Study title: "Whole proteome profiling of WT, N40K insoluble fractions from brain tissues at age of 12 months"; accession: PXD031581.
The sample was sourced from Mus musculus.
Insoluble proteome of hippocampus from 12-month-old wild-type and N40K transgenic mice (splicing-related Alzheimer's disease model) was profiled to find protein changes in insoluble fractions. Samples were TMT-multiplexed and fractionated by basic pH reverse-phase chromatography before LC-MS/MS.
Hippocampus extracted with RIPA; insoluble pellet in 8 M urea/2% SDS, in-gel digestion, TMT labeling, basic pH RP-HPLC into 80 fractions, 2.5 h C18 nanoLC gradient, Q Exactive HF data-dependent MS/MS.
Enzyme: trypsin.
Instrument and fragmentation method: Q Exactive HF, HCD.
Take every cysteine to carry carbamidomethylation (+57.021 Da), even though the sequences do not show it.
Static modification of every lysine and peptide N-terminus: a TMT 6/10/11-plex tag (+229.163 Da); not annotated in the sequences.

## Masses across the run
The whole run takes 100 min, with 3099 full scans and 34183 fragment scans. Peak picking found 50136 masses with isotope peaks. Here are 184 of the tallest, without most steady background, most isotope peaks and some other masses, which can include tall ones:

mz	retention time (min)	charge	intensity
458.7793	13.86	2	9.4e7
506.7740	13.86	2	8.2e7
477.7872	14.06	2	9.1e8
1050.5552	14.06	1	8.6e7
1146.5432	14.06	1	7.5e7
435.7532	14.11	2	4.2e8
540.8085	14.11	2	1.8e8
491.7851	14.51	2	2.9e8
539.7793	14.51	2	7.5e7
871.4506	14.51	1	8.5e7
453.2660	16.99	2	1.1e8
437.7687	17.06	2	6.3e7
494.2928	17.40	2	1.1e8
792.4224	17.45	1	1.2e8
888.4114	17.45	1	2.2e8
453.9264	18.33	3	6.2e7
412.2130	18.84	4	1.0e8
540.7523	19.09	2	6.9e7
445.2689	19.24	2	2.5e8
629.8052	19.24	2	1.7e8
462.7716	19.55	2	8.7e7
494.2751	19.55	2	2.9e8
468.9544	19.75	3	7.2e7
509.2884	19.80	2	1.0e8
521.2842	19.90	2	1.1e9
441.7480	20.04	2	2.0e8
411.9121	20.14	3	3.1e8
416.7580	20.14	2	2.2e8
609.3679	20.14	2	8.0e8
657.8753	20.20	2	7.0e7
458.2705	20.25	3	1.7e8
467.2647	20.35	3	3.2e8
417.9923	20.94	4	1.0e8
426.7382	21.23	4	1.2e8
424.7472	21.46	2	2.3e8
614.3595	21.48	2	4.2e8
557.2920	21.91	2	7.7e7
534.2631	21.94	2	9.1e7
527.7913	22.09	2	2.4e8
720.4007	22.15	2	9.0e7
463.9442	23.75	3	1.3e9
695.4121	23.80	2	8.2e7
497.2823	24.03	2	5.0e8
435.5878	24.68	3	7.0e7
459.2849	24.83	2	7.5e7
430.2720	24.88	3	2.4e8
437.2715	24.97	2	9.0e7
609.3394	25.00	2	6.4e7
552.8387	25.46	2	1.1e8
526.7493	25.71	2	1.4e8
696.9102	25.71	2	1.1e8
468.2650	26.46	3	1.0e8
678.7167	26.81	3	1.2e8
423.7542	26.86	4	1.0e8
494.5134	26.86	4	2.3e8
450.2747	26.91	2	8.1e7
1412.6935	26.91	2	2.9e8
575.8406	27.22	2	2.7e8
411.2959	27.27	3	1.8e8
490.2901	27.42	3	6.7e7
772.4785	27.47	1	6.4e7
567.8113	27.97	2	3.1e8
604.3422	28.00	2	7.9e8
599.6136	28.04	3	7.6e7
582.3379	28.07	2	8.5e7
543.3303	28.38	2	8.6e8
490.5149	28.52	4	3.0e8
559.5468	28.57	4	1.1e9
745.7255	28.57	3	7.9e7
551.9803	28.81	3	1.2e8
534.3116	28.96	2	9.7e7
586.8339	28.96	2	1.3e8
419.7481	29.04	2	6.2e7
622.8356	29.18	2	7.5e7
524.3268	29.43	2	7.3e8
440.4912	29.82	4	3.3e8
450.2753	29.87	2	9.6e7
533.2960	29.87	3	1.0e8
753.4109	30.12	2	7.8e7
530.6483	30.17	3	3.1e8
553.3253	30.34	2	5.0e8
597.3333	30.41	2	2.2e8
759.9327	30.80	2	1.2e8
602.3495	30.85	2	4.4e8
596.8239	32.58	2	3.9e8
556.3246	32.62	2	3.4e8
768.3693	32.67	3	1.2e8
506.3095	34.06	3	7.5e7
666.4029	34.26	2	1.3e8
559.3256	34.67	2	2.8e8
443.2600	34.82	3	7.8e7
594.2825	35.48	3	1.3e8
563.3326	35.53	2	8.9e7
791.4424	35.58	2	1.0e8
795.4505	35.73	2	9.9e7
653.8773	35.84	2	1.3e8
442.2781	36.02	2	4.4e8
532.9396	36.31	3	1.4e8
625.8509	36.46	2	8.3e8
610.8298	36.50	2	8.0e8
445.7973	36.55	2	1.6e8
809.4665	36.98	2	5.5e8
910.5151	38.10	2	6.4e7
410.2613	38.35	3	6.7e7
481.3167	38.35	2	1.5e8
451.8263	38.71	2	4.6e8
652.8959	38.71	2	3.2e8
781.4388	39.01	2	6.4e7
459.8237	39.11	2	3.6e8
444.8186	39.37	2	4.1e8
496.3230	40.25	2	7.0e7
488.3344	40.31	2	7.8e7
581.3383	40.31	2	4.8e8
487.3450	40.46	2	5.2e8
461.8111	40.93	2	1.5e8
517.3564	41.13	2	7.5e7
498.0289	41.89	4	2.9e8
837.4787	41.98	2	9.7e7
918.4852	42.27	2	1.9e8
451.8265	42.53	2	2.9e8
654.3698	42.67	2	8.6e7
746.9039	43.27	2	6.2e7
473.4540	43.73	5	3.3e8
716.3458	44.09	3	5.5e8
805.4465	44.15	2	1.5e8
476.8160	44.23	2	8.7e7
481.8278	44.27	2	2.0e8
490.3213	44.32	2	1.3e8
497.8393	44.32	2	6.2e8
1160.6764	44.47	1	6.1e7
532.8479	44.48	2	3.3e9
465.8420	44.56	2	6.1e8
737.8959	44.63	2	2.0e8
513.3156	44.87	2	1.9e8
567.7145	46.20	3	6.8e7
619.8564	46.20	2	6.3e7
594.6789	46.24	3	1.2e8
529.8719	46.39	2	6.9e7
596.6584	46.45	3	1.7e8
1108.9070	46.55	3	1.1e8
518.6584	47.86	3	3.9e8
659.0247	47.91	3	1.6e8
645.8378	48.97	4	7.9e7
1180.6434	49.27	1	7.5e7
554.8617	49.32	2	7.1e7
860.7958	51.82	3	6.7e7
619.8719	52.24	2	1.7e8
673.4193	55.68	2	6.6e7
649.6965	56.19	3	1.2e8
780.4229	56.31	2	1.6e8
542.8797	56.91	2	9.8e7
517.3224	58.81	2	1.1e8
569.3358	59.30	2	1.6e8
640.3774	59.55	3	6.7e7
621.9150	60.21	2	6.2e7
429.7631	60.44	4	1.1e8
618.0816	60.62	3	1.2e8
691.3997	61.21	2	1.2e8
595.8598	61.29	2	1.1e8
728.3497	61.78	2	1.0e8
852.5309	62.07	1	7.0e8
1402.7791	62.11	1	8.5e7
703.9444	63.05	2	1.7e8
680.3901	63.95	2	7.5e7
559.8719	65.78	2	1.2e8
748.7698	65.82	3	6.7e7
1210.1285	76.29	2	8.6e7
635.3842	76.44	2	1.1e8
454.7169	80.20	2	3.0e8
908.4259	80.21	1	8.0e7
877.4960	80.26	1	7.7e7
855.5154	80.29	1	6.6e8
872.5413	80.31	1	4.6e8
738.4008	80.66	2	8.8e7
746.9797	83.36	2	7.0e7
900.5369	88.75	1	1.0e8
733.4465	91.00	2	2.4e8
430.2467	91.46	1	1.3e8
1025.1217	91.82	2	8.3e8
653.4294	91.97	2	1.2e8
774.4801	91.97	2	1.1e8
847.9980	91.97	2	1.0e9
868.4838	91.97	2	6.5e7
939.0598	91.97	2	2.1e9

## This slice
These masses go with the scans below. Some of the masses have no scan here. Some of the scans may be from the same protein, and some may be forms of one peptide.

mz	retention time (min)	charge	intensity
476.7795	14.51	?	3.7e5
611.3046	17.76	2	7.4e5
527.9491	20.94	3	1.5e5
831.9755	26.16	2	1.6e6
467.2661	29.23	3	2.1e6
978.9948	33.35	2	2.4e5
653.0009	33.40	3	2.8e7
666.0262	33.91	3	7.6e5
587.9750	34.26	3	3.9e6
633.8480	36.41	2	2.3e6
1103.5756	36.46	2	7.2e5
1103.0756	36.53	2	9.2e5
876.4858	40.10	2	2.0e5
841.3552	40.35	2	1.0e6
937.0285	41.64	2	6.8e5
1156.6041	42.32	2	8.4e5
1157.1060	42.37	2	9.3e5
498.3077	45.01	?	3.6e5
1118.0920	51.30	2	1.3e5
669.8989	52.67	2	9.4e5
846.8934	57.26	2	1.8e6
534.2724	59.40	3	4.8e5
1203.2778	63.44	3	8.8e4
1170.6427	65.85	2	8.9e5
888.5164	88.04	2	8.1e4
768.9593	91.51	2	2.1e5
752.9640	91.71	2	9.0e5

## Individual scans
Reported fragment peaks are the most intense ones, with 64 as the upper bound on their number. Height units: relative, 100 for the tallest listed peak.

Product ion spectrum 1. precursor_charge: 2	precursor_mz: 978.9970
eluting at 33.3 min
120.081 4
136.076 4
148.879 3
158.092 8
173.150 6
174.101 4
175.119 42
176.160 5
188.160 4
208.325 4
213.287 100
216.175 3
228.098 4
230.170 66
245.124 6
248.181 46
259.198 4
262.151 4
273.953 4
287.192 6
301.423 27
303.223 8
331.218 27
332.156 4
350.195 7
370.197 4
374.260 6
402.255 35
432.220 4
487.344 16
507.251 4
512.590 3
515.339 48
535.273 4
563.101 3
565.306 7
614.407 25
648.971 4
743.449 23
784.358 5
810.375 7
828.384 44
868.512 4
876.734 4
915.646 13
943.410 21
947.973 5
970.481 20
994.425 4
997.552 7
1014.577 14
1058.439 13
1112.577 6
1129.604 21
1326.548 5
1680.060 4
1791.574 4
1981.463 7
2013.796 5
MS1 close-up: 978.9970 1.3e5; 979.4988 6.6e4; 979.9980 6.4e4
Likeliest peptide: TALVERDDFSSGTSSR (confidence 99%)
Source protein: Glycerol-3-phosphate dehydrogenase, mitochondrial (Gpd2, Q64521)
Peak labels:
120.08: imm. F
158.09: y1-NH3
175.12: y1
230.17: tag ion
245.12: y2-NH3
262.15: y2
303.22: a1
331.22: b1
332.16: y3-NH3
374.26: a2
402.26: b2
432.22: y4-H2O
487.34: a3
507.25: y5
515.34: b3
565.31: b8++
614.41: b4
743.45: b5
810.38: y8-H2O
828.38: y8
943.41: y9
970.48: prec-NH3++
997.55: b7-NH3
1014.58: b7
1058.44: y10
1112.58: b8-NH3
1129.60: b8
1326.55: y12-NH3

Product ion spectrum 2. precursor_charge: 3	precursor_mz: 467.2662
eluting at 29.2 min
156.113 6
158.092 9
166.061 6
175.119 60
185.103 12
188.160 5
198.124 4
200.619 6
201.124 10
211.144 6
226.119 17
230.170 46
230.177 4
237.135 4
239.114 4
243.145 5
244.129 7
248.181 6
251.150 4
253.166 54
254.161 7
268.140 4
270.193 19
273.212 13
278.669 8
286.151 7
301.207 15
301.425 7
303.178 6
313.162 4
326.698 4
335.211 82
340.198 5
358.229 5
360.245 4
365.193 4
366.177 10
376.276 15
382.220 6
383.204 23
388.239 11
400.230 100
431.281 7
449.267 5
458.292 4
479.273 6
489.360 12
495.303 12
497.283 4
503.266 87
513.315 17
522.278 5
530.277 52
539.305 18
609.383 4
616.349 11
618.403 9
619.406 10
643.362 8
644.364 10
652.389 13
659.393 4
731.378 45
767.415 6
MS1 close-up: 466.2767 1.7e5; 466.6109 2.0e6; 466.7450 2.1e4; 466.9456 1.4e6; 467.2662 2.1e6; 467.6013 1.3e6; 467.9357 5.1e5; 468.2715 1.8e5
Likeliest peptide: ASDLDIRPQR (confidence 99%)
Source protein: Unconventional myosin-IXa (Myo9a, Q8C170)
Peak labels:
158.09: y1-NH3
175.12: y1
198.12: PQ-CO internal
200.62: y3++
226.12: PQ internal
230.17: tag ion
254.16: RP internal
270.19: IR internal
273.21: a1
278.67: y4++
286.15: y2-NH3
301.21: b1
303.18: y2
326.70: y5-NH3++
335.21: y5++
360.25: a2
382.22: y3-H2O
383.20: y3-NH3
388.24: b2
400.23: y3
449.27: y7++
495.30: IRPQ internal
503.27: b3
539.31: y4-NH3
616.35: b4
652.39: y5-NH3
731.38: b5
767.42: y6-NH3

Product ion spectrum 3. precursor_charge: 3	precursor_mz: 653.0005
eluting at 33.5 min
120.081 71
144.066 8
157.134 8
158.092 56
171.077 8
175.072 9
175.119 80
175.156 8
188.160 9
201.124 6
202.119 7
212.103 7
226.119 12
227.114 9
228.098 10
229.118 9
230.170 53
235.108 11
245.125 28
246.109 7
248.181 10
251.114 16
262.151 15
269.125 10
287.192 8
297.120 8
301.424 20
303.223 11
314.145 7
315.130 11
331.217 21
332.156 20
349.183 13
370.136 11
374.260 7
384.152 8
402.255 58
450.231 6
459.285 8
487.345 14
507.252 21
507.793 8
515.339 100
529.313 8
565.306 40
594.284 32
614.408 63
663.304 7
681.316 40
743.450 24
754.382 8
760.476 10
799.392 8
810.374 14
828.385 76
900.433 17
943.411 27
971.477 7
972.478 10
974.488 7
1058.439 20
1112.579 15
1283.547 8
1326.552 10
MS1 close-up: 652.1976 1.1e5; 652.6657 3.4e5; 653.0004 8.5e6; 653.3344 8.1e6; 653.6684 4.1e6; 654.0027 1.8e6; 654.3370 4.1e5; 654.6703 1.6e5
Same neutral mass as scan 1, in a different charge state and at about the same time. The peaks in common include scan 1's b5, b8++, y1, y2, y5, y8, y9 and y10.
Likeliest peptide: TALVERDDFSSGTSSR (confidence 99%)
Source protein: Glycerol-3-phosphate dehydrogenase, mitochondrial (Gpd2, Q64521)
Peak labels:
120.08: imm. F
158.09: y1-NH3
175.07: SS internal
175.12: y1
201.12: VE-CO internal
228.10: SGT-H2O internal
229.12: VE internal
230.17: tag ion
235.11: FS internal
245.13: y2-NH3
246.11: SGT internal
262.15: y2
303.22: a1
331.22: b1
332.16: y3-NH3
349.18: y3
374.26: a2
402.26: b2
450.23: y4
487.35: a3
507.25: y5
507.79: b7++
515.34: b3
565.31: b8++
594.28: y6
614.41: b4
663.30: y7-H2O
681.32: y7
743.45: b5
754.38: b12++
810.37: y8-H2O
828.39: y8
943.41: y9
1058.44: y10
1112.58: b8-NH3
1326.55: y12-NH3

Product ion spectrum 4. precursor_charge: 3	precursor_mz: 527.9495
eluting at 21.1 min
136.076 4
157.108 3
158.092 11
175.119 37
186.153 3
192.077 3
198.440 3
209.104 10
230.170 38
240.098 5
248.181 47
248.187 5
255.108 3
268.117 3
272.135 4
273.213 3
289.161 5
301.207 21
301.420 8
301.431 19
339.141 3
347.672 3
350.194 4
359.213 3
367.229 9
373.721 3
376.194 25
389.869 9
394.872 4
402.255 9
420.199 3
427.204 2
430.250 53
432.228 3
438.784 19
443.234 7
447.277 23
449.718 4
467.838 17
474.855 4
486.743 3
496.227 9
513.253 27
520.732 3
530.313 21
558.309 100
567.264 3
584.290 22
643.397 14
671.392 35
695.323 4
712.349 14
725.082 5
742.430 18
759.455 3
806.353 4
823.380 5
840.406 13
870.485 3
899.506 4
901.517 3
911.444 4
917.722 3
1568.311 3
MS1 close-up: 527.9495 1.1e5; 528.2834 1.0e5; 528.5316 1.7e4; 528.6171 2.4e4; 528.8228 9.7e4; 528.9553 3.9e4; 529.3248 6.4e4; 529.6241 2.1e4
Likeliest peptide: AEQLAQQAHSNR (confidence 99%)
Source protein: Corticoliberin (Crh, Q8CIT0)
Peak labels:
157.11: y1-H2O
158.09: y1-NH3
175.12: y1
209.10: AH internal
230.17: tag ion
272.14: y2-NH3
273.21: a1
289.16: y2
301.21: b1
339.14: HSN internal
347.67: y6-H2O++
376.19: y3
402.26: a2
430.25: b2
496.23: y4-NH3
513.25: y4
530.31: a3
558.31: b3
567.26: y5-NH3
584.29: y5
643.40: a4
671.39: b4
695.32: y6-NH3
712.35: y6
742.43: b5
823.38: y7-NH3
840.41: y7
870.49: b6
911.44: y8

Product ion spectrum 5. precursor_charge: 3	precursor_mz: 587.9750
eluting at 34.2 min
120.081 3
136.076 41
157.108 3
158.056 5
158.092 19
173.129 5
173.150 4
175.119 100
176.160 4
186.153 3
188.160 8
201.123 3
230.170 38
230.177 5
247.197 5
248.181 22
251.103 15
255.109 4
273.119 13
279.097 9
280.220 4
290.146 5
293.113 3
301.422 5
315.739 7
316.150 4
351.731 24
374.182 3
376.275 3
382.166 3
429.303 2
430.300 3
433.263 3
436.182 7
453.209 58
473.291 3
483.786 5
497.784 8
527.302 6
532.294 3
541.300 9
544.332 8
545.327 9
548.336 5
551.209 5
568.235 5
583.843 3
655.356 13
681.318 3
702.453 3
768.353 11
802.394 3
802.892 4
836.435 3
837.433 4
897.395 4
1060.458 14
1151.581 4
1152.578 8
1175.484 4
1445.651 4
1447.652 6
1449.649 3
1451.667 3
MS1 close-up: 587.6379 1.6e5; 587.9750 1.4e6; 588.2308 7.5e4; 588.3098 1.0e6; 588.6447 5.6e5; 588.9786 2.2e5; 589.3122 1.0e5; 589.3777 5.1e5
Likeliest peptide: KDYESLDYDR (confidence 99%)
Source protein: H(+)/Cl(-) exchange transporter 6 (Clcn6, O35454)
Peak labels:
136.08: imm. Y
157.11: y1-H2O
158.09: y1-NH3
173.13: SL-CO internal
175.12: y1
201.12: SL internal
230.17: tag ion
251.10: DY-CO internal
273.12: y2-NH3
279.10: DY internal
290.15: y2
293.11: YE internal
316.15: SLD internal
351.73: b2++
433.26: b3++
436.18: y3-NH3
453.21: y3
497.78: b4++
532.29: b5-H2O++
541.30: b5++
551.21: y4-NH3
568.24: y4
655.36: b7++
681.32: y5
702.45: b2
768.35: y6
897.40: y7
1060.46: y8
1175.48: y9

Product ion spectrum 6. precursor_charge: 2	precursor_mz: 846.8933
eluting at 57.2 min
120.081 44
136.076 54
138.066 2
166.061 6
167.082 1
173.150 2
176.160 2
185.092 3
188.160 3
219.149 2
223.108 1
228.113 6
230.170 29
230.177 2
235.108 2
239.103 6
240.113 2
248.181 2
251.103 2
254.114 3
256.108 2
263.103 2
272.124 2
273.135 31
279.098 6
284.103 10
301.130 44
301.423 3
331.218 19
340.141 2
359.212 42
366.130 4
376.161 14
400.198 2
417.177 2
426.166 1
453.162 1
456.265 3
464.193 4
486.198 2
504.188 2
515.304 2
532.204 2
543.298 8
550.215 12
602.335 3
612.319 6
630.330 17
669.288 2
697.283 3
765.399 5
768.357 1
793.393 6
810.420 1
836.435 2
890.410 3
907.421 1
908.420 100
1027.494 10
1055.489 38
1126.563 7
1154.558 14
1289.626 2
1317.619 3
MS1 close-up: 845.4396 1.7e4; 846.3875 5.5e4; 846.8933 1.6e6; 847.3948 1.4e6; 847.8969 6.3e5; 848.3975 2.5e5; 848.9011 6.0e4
Likeliest peptide: EPSSYDFVYHYG (confidence 99%)
Source protein: Engulfment and cell motility protein 2 (Elmo2, Q8BHL5)
Peak labels:
120.08: imm. F
136.08: imm. Y
167.08: PS-H2O internal
185.09: PS internal
223.11: SY-CO internal
230.17: tag ion
235.11: DF-CO internal
239.10: y2
251.10: SY internal
254.11: PSS-H2O internal
263.10: DF internal
272.12: PSS internal
273.14: YH-CO internal
279.10: YD internal
301.13: YH internal
331.22: a1
359.21: b1
366.13: SYD internal
376.16: y3
400.20: VYH internal
426.17: YDF internal
453.16: SSYD internal
456.27: b2
464.19: YHY internal
515.30: a3
543.30: b3
550.22: PSSYD internal
602.34: a4
612.32: b4-H2O
630.33: b4
697.28: PSSYDF internal
765.40: a5
793.39: b5
890.41: b6-H2O
908.42: b6
1027.49: a7
1055.49: b7
1126.56: a8
1154.56: b8
1289.63: a9
1317.62: b9

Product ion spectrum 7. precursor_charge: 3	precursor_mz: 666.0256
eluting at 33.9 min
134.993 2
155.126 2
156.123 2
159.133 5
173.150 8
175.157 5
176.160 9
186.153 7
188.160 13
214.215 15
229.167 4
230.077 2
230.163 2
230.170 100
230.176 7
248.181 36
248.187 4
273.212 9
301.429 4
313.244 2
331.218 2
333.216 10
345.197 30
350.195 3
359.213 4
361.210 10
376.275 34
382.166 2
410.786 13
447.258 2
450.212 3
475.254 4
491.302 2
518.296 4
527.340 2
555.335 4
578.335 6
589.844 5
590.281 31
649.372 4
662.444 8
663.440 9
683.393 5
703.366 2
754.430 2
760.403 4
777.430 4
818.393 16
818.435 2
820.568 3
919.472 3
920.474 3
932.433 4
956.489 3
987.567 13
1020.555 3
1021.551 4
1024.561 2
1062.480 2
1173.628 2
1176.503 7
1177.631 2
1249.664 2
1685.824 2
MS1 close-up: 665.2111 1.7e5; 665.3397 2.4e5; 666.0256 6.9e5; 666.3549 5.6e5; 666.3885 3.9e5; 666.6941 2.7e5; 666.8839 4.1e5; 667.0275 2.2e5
Likeliest peptide: MNDLDNEDSKK (confidence 99%)
Source protein: Unconventional myosin-IXa (Myo9a, Q8C170)
Peak labels:
230.17: tag ion
333.22: a1
361.21: b1
376.28: y1
410.79: y3++
447.26: a2
475.25: b2
589.84: y6++
590.28: b3
703.37: b4
818.39: b5
818.44: y10++
820.57: y3
932.43: b6
1176.50: b8
Apparently also in the isolation window: DPLQASDK [z=2] - y2 491.30, b3 555.34, y3 578.34, y4 649.37, b4 683.39, b5 754.43, y5 777.43, b7 956.49, y7 987.57

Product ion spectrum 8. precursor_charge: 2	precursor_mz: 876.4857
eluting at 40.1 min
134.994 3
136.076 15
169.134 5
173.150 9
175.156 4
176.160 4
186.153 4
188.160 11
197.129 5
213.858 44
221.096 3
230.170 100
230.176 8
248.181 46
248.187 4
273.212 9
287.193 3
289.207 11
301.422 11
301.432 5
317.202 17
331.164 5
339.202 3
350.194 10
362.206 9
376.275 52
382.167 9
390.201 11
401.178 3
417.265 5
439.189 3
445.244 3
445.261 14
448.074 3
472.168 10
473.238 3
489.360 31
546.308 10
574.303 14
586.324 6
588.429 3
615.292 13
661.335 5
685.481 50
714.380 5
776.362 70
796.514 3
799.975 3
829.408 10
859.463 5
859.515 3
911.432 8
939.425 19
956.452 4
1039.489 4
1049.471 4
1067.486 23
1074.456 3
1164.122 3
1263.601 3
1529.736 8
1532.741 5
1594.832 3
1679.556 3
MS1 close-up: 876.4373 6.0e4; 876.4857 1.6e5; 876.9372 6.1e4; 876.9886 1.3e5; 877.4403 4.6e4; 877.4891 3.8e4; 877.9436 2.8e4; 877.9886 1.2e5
Likeliest peptide: SQESDYQPVIK (confidence 99%)
Source protein: Intraflagellar transport protein 74 homolog (Ift74, Q8BKE9)
Peak labels:
136.08: imm. Y
169.13: PV-CO internal
197.13: PV internal
230.17: tag ion
289.21: a1
317.20: b1
376.28: y1
417.27: a2
445.26: b2
489.36: y2
574.30: b3
588.43: y3
661.34: b4
685.48: y4
776.36: b5
796.51: y5-NH3
911.43: a6
939.43: b6
1039.49: a7
1049.47: b7-H2O
1067.49: b7
1263.60: b9

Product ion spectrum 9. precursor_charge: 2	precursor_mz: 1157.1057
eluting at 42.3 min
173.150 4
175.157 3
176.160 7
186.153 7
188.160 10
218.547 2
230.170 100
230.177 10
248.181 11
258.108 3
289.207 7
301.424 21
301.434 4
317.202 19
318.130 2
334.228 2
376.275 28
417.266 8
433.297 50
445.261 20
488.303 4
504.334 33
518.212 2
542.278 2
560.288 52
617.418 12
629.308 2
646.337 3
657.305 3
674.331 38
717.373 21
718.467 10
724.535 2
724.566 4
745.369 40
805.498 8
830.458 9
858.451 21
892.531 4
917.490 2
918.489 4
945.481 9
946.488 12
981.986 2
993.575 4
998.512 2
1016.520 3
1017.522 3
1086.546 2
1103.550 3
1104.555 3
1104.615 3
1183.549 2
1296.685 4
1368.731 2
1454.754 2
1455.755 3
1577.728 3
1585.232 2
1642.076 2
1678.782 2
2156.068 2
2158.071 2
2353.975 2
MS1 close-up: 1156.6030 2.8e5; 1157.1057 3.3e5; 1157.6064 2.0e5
Likeliest peptide: SQDNALSASSETSSTLAGK as its M+1 isotope (confidence 99%)
Source protein: Unconventional myosin-IXa (Myo9a, Q8C170)
Peak labels:
230.17: tag ion
289.21: a1
317.20: b1
318.13: SET internal
376.28: y1
417.27: a2
433.30: y2
445.26: b2
504.33: y3
542.28: b3-H2O
560.29: b3
617.42: y4
646.34: a4
657.31: b4-NH3
674.33: b4
717.37: a5
718.47: y5
745.37: b5
805.50: y6
830.46: a6
858.45: b6
892.53: y7
917.49: a7
918.49: a7 iso1
945.48: b7
946.49: b7 iso1
993.58: y8
998.51: y18++
1016.52: b8
1017.52: b8 iso1
1103.55: b9
1104.56: b9 iso1
1104.62: y9-H2O
1296.69: y11
1454.75: y13
1455.76: y13 iso1

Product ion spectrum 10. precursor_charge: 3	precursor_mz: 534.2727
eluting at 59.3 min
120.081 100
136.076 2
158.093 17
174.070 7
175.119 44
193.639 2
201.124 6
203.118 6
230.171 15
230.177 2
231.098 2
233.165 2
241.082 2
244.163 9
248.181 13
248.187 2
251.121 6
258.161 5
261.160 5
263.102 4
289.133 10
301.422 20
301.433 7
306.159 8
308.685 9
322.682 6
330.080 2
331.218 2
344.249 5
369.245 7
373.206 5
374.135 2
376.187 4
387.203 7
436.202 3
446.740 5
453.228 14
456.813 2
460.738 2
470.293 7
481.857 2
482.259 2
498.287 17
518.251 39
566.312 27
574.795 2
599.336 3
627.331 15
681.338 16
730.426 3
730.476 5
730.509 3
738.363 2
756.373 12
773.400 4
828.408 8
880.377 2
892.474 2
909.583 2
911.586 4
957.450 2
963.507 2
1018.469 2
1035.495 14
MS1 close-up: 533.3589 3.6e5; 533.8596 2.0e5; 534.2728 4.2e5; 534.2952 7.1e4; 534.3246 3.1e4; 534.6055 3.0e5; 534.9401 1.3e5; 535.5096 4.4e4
Likeliest peptide: REEEFDLFMR (confidence 99%)
Source protein: SWI/SNF-related matrix-associated actin-dependent regulator of chromatin subfamily A member 2 (Smarca2, Q6DIC0)
Peak labels:
120.08: imm. F
158.09: y1-NH3
175.12: y1
193.64: b1++
230.17: tag ion
233.17: LF-CO internal
258.16: b2++
261.16: LF internal
263.10: FD internal
289.13: y2-NH3
306.16: y2
322.68: b3++
376.19: FDL internal
387.20: b4++
436.20: y3-NH3
453.23: y3
460.74: b5++
498.29: b2-NH3
518.25: b6++
566.31: y4
574.80: b7++
627.33: b3-NH3
681.34: y5
756.37: b4-NH3
773.40: b4
828.41: y6
957.45: y7
1018.47: b6-NH3
1035.50: b6

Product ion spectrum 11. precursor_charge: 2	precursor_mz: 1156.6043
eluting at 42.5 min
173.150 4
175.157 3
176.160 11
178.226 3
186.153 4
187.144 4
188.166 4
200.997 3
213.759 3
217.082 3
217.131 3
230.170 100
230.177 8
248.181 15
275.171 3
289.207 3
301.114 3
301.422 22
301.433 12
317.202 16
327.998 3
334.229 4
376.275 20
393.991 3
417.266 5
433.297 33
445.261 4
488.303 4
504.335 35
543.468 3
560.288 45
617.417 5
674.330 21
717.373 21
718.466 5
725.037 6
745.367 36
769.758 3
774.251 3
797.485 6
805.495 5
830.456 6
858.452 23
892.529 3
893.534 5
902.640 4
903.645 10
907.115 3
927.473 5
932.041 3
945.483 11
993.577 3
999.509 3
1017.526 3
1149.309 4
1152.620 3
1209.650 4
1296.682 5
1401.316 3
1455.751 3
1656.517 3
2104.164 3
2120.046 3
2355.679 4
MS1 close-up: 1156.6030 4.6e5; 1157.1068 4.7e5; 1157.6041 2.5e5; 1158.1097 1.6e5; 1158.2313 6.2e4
Likeliest peptide: SQDNALSASSETSSTLAGK (confidence 99%)
Source protein: Unconventional myosin-IXa (Myo9a, Q8C170)
Peak labels:
217.08: SE internal
230.17: tag ion
289.21: a1
301.11: DNA internal
317.20: b1
376.28: y1
417.27: a2
433.30: y2
445.26: b2
504.34: y3
560.29: b3
617.42: y4
674.33: b4
717.37: a5
718.47: y5
745.37: b5
805.50: y6
830.46: a6
858.45: b6
892.53: y7
927.47: b7-H2O
945.48: b7
993.58: y8
1209.65: y10
1296.68: y11

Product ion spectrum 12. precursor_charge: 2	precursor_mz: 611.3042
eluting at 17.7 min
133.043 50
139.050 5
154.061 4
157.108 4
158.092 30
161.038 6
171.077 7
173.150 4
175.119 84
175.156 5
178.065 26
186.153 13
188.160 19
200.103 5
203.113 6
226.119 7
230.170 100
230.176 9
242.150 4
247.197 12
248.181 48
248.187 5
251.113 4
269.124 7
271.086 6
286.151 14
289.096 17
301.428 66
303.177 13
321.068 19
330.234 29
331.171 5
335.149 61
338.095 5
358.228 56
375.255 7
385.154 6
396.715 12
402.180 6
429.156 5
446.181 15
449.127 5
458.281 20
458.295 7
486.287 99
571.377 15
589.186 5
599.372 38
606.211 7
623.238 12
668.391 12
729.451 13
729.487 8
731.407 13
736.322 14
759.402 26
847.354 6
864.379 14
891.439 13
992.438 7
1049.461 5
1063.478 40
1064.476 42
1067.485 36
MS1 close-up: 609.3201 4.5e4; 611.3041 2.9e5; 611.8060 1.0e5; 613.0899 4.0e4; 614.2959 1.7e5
Likeliest peptide: QQLCCQR (confidence 99%)
Source protein: Sorting nexin-32 (Snx32, Q80ZJ7)
Peak labels:
133.04: imm. C(cam)
157.11: y1-H2O
158.09: y1-NH3
175.12: y1
230.17: tag ion
286.15: y2-NH3
303.18: y2
330.23: a1
358.23: b1
402.18: QLC internal
446.18: y3-NH3
449.13: CCQ internal
458.30: a2
486.29: b2
571.38: a3
599.37: b3
606.21: y4-NH3
623.24: y4
731.41: a4
736.32: y5
759.40: b4
847.35: y6-NH3
864.38: y6

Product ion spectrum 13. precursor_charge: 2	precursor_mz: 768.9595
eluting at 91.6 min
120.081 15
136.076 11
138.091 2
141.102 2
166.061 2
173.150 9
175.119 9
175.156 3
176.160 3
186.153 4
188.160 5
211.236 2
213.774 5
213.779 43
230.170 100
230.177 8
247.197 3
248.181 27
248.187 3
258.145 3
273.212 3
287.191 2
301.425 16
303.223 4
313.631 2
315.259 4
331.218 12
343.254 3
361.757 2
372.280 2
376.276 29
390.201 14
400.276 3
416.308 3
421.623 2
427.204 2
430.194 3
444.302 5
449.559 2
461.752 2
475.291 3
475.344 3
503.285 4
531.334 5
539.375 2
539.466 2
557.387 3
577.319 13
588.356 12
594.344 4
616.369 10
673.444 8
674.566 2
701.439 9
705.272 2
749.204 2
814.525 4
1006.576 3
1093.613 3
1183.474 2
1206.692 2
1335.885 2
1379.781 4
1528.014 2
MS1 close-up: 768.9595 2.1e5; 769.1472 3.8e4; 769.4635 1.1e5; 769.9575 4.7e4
Likeliest peptide: TLSGLLEW(diox)K (confidence 90%)
Source protein: Heterogeneous nuclear ribonucleoprotein L-like (Hnrnpll, Q921F4)
Peak labels:
230.17: tag ion
258.15: LSG internal
303.22: a1
331.22: b1
376.28: y1
416.31: a2
444.30: b2
531.33: b3
577.32: y2-NH3
588.36: b4
594.34: y2
673.44: a5
701.44: b5
814.53: b6
1006.58: y6
1093.61: y7
1206.69: y8

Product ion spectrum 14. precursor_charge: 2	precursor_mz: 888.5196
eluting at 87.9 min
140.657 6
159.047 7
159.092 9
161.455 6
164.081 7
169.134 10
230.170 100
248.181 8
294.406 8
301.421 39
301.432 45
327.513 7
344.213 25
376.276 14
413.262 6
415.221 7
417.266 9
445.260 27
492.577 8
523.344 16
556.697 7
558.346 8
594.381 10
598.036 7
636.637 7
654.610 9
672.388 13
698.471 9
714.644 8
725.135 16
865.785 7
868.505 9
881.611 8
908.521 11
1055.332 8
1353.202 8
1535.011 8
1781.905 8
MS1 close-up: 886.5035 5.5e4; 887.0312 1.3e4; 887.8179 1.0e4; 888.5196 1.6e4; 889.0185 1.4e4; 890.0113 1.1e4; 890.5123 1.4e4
Likeliest peptide: NTLNPVWQAFK (confidence 99%)
Source protein: Copine-8 (Cpne8, Q9DC53)
Peak labels:
159.09: imm. W
230.17: tag ion
344.21: b1
376.28: y1
417.27: a2
445.26: b2
523.34: y2
558.35: b3
594.38: y3
672.39: b4
868.51: b6
908.52: y5

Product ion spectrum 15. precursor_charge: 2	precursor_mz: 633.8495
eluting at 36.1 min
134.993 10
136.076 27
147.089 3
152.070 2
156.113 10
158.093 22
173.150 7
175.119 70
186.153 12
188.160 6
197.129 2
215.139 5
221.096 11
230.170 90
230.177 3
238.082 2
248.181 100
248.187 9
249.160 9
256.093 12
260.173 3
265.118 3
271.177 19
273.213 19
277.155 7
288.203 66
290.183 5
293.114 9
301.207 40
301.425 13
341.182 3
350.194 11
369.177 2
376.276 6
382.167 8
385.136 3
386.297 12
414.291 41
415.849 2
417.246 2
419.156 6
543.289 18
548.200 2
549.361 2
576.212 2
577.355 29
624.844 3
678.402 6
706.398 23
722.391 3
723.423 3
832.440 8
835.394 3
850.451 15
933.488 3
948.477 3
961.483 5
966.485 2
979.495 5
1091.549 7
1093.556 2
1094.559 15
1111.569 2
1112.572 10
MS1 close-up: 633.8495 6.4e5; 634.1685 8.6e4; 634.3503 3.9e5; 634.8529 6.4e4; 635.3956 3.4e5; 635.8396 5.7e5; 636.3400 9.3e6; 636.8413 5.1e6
Likeliest peptide: AIYGTDELR (confidence 99%)
Source protein: Nucleoside diphosphate kinase homolog 5 (Nme5, Q99MH5)
Peak labels:
136.08: imm. Y
158.09: y1-NH3
175.12: y1
230.17: tag ion
249.16: IY-CO internal
271.18: y2-NH3
273.21: a1
277.16: IY internal
288.20: y2
301.21: b1
386.30: a2
414.29: b2
417.25: y3
549.36: a3
577.36: b3
624.84: prec-H2O++
832.44: b6-H2O
835.39: y7-H2O
850.45: b6
948.48: y8-H2O
961.48: b7-H2O
966.49: y8
979.50: b7

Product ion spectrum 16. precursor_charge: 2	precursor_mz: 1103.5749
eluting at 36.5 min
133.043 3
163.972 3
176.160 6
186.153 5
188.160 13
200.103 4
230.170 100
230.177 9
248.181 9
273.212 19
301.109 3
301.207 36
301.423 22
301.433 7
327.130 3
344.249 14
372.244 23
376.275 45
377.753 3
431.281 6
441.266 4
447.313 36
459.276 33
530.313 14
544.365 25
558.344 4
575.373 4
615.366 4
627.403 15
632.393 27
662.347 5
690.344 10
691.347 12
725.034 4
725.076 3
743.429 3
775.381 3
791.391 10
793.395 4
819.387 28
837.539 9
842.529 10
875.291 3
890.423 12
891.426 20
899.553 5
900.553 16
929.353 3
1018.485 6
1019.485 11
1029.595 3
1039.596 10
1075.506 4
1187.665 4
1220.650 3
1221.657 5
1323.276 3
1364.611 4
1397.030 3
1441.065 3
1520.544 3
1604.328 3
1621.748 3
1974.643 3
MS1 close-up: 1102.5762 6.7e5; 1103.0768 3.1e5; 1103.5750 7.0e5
Likeliest peptide: AASACEAQGTEGPLGQAK as its M+2 isotope (confidence 99%)
Source protein: Unconventional myosin-IXa (Myo9a, Q8C170)
Peak labels:
133.04: imm. C(cam)
200.10: AQ internal
230.17: tag ion
273.21: a1
301.21: b1
344.25: a2
372.24: b2
376.28: y1
431.28: a3
441.27: b3-H2O
447.31: y2
459.28: b3
530.31: b4
558.34: y3-NH3
575.37: y3
615.37: y4-NH3
632.39: y4
662.35: a5
690.34: b5
691.35: b5 iso1
791.39: a6
819.39: b6
842.53: y6
890.42: b7
891.43: b7 iso1
899.55: y7
900.55: y7 iso1
1018.49: b8
1019.49: b8 iso1
1075.51: b9

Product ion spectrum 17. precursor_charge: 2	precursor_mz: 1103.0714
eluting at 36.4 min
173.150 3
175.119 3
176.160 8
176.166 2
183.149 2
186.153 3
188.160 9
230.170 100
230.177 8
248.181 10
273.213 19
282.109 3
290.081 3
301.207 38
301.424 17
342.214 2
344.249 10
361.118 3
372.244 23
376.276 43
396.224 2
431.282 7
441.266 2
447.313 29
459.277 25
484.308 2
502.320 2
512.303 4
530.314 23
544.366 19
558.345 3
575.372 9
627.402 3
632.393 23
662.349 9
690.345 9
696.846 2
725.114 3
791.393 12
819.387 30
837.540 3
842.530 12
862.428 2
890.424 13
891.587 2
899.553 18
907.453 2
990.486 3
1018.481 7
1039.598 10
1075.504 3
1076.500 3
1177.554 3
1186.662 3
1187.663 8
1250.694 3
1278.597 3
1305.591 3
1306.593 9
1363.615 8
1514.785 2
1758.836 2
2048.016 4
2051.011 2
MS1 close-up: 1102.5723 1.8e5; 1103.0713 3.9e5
Likeliest peptide: AASACEAQGTEGPLGQAK as its M+1 isotope (confidence 85%)
Source protein: Unconventional myosin-IXa (Myo9a, Q8C170)
Peak labels:
230.17: tag ion
273.21: a1
290.08: CE internal
301.21: b1
344.25: a2
361.12: ACE internal
372.24: b2
376.28: y1
396.22: PLGQ internal
431.28: a3
441.27: b3-H2O
447.31: y2
459.28: b3
502.32: a4
512.30: b4-H2O
530.31: b4
558.35: y3-NH3
575.37: y3
632.39: y4
662.35: a5
690.35: b5
791.39: a6
819.39: b6
842.53: y6
862.43: a7
890.42: b7
899.55: y7
990.49: a8
1018.48: b8
1075.50: b9
1076.50: b9 iso1
1186.66: y10
1187.66: y10 iso1
1305.59: b11
1306.59: b11 iso1

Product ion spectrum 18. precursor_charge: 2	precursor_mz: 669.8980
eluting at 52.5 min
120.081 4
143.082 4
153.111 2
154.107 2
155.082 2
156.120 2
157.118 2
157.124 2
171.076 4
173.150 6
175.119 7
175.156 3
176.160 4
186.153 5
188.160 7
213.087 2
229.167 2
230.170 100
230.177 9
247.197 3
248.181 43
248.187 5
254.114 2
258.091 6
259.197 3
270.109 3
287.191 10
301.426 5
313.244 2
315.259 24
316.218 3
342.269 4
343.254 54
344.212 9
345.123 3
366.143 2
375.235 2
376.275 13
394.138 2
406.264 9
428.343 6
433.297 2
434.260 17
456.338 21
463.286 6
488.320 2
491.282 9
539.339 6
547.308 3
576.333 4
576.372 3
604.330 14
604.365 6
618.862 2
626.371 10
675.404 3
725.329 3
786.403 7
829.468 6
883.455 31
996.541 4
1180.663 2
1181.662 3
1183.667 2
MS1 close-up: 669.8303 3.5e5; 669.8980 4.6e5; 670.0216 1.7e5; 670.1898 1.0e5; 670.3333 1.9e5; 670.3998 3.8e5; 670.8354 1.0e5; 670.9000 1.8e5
Likeliest peptide: LLPCSYK (confidence 99%)
Source protein: Pre-mRNA-splicing factor SYF1 (Xab2, Q9DCD2)
Peak labels:
230.17: tag ion
315.26: a1
343.25: b1
345.12: PCS internal
376.28: y1
428.34: a2
456.34: b2
539.34: y2
626.37: y3
786.40: y4
883.46: y5
996.54: y6

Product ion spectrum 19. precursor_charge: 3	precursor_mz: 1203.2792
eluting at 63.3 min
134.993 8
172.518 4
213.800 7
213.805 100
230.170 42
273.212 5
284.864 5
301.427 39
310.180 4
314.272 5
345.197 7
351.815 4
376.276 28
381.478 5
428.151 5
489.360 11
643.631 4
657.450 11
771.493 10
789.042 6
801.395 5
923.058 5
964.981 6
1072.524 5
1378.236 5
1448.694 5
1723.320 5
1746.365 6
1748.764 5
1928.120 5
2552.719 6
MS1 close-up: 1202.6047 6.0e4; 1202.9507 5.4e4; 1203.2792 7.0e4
Likeliest peptide: DGENVGRDPSTSTVTSLAVNSSQGMDGGPAIK as its M+2 isotope (confidence 55%)
Source protein: Zinc finger FYVE domain-containing protein (Zfyve9, A2A8R0), if the peptide is right
Peak labels:
230.17: tag ion
345.20: b1
376.28: y1
489.36: y2
657.45: y4
771.49: y6
801.40: b6
964.98: b17-NH3++
1072.52: b8

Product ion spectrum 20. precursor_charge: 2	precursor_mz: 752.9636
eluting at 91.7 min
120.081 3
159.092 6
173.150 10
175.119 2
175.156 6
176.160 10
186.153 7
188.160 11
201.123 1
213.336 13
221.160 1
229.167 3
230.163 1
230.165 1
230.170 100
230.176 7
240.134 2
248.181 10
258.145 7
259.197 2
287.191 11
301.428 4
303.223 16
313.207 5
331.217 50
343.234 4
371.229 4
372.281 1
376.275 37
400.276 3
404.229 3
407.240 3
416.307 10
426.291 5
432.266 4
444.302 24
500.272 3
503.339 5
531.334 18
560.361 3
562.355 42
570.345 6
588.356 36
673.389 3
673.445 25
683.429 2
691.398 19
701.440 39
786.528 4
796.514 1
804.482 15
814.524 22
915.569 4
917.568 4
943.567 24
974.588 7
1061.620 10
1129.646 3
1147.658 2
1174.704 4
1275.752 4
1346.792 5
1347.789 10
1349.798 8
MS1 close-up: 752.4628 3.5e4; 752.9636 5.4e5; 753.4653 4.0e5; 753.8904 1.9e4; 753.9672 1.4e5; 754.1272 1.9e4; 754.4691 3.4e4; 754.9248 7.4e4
Against scan 13, the neutral mass is about 31.99 Da lighter. The peaks in common include that scan's b1, b2, b3, b4, b5, b6 and y1. Shifted by that mass: scan 13's y2 to 562.36, y6 to 974.59, y7 to 1061.62, y8 to 1174.70.
Likeliest peptide: TLSGLLEWK (confidence 99%)
Source protein: Heterogeneous nuclear ribonucleoprotein L-like (Hnrnpll, Q921F4)
Peak labels:
159.09: imm. W
201.12: LS internal
230.17: tag ion
240.13: LSG-H2O internal
258.15: LSG internal
303.22: a1
331.22: b1
371.23: LSGL internal
376.28: y1
416.31: a2
426.29: b2-H2O
444.30: b2
503.34: a3
531.33: b3
560.36: a4
562.36: y2
570.35: b4-H2O
588.36: b4
673.39: y3-H2O
673.45: a5
683.43: b5-H2O
691.40: y3
701.44: b5
786.53: a6
796.51: b6-H2O
804.48: y4
814.52: b6
915.57: a7
917.57: y5
943.57: b7
974.59: y6
1061.62: y7
1129.65: b8
1174.70: y8

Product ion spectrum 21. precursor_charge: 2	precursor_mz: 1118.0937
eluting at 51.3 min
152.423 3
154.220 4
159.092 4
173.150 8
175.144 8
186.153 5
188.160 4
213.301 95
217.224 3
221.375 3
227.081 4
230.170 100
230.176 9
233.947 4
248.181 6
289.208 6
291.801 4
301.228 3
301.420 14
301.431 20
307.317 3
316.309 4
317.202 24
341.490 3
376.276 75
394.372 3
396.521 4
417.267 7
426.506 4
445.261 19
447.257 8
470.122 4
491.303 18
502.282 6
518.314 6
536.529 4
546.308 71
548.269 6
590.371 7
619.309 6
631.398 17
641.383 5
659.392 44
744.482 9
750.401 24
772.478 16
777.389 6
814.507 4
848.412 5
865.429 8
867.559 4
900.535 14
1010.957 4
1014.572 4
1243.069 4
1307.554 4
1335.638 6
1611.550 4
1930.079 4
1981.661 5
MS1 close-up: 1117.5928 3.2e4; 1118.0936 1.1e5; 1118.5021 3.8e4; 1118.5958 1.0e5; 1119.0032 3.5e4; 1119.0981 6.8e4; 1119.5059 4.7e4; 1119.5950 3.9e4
Likeliest peptide: SQTLIQNGGEIDCVDK (confidence 99%)
Source protein: Serine/threonine-protein phosphatase 6 regulatory ankyrin repeat subunit B (Ankrd44, B2RXR6)
Peak labels:
230.17: tag ion
289.21: a1
317.20: b1
376.28: y1
417.27: a2
445.26: b2
491.30: y2
518.31: a3
546.31: b3
590.37: y3
631.40: a4
641.38: b4-H2O
659.39: b4
744.48: a5
750.40: y4
772.48: b5
865.43: y5
900.54: b6
1014.57: b7
1335.64: y10

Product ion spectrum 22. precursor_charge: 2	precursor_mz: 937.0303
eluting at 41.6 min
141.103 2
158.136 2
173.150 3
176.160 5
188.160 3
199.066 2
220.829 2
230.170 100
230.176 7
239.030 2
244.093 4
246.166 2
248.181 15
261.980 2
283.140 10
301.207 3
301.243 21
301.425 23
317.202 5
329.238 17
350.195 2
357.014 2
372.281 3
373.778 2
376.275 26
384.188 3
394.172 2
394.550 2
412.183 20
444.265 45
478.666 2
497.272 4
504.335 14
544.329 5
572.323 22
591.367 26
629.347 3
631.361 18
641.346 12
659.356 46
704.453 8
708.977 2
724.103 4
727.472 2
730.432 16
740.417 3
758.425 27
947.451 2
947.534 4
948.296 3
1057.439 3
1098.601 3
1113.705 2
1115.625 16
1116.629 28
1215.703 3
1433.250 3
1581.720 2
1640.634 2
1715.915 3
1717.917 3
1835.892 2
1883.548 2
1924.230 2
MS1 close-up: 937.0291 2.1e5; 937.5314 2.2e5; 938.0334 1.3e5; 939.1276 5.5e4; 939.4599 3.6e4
Likeliest peptide: VDQSVPANEISQK (confidence 99%)
Source protein: Small ribosomal subunit protein mS31 (Mrps31, Q61733)
Peak labels:
230.17: tag ion
244.09: DQ internal
283.14: PAN internal
301.24: a1
329.24: b1
376.28: y1
412.18: PANE internal
444.27: b2
504.34: y2
544.33: a3
572.32: b3
591.37: y3
631.36: a4
641.35: b4-H2O
659.36: b4
704.45: y4
730.43: a5
740.42: b5-H2O
758.43: b5
947.53: y6
1098.60: y8-NH3
1115.63: y8

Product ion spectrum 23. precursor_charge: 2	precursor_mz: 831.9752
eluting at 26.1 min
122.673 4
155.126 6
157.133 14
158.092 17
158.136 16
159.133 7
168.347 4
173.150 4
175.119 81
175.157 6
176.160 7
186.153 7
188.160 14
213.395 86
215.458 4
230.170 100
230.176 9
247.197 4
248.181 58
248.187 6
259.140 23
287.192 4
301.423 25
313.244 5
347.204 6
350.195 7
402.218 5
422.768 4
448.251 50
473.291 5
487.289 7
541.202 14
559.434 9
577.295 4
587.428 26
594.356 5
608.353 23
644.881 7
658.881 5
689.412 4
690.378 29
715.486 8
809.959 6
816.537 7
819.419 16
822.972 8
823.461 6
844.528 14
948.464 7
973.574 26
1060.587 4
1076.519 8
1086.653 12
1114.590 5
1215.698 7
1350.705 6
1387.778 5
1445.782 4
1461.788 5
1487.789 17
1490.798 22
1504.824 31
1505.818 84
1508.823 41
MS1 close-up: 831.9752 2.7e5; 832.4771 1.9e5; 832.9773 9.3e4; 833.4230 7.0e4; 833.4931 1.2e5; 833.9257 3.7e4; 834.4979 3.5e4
Likeliest peptide: KQEELETATR (confidence 99%)
Source protein: Glycerol-3-phosphate dehydrogenase, mitochondrial (Gpd2, Q64521)
Peak labels:
158.09: y1-NH3
175.12: y1
230.17: tag ion
259.14: y2-NH3
347.20: y3
448.25: y4
559.43: a1
577.30: y5
587.43: b1
608.35: b6++
658.88: b7++
690.38: y6
715.49: b2
816.54: a3
819.42: y7
822.97: prec-H2O++
823.46: prec-NH3++
844.53: b3
948.46: y8
973.57: b4
1076.52: y9
1086.65: b5
1215.70: b6
1387.78: b8

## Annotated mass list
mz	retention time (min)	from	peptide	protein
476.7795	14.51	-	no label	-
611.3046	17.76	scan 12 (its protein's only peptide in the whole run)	QQLCCQR	Snx32 (rests on one peptide)
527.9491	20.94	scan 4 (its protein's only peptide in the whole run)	AEQLAQQAHSNR	Crh (rests on one peptide)
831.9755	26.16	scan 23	KQEELETATR	Gpd2
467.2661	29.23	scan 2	ASDLDIRPQR	Myo9a
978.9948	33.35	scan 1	TALVERDDFSSGTSSR	Gpd2
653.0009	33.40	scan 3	TALVERDDFSSGTSSR	Gpd2
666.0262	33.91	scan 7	MNDLDNEDSKK	Myo9a
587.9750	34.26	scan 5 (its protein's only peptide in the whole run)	KDYESLDYDR	Clcn6 (rests on one peptide)
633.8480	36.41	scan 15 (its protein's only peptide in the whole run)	AIYGTDELR	Nme5 (rests on one peptide)
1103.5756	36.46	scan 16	AASACEAQGTEGPLGQAK as its M+2 isotope	Myo9a
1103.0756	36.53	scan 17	AASACEAQGTEGPLGQAK as its M+1 isotope	Myo9a
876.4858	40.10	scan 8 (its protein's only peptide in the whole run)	SQESDYQPVIK	Ift74 (rests on one peptide)
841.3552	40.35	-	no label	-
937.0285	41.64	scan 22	VDQSVPANEISQK	Mrps31
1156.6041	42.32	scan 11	SQDNALSASSETSSTLAGK	Myo9a
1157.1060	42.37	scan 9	SQDNALSASSETSSTLAGK as its M+1 isotope	Myo9a
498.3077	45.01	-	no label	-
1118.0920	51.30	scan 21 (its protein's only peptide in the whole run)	SQTLIQNGGEIDCVDK	Ankrd44 (rests on one peptide)
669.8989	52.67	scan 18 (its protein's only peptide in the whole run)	LLPCSYK	Xab2 (rests on one peptide)
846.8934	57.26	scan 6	EPSSYDFVYHYG	Elmo2
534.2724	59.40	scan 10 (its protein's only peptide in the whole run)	REEEFDLFMR	Smarca2 (rests on one peptide)
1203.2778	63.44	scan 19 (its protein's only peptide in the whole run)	DGENVGRDPSTSTVTSLAVNSSQGMDGGPAIK as its M+2 isotope (uncertain)	Zfyve9, if the peptide is right (rests on one peptide)
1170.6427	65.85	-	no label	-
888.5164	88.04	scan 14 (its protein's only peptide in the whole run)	NTLNPVWQAFK	Cpne8 (rests on one peptide)
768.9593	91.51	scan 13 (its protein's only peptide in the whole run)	TLSGLLEW(diox)K	Hnrnpll (rests on one peptide)
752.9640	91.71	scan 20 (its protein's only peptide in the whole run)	TLSGLLEWK	Hnrnpll (rests on one peptide)

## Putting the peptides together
- Scans 1, 3 and 23: 2 peptides of Glycerol-3-phosphate dehydrogenase, mitochondrial (Gpd2, Q64521). These scans cover residues 95-110 and 588-597 of its 727 residues.
- Scans 2, 7, 9, 11, 16 and 17: 4 peptides of Unconventional myosin-IXa (Myo9a, Q8C170). These scans cover residues 1368-1386, 1749-1758, 1878-1888 and 2456-2473 of its 2542 residues.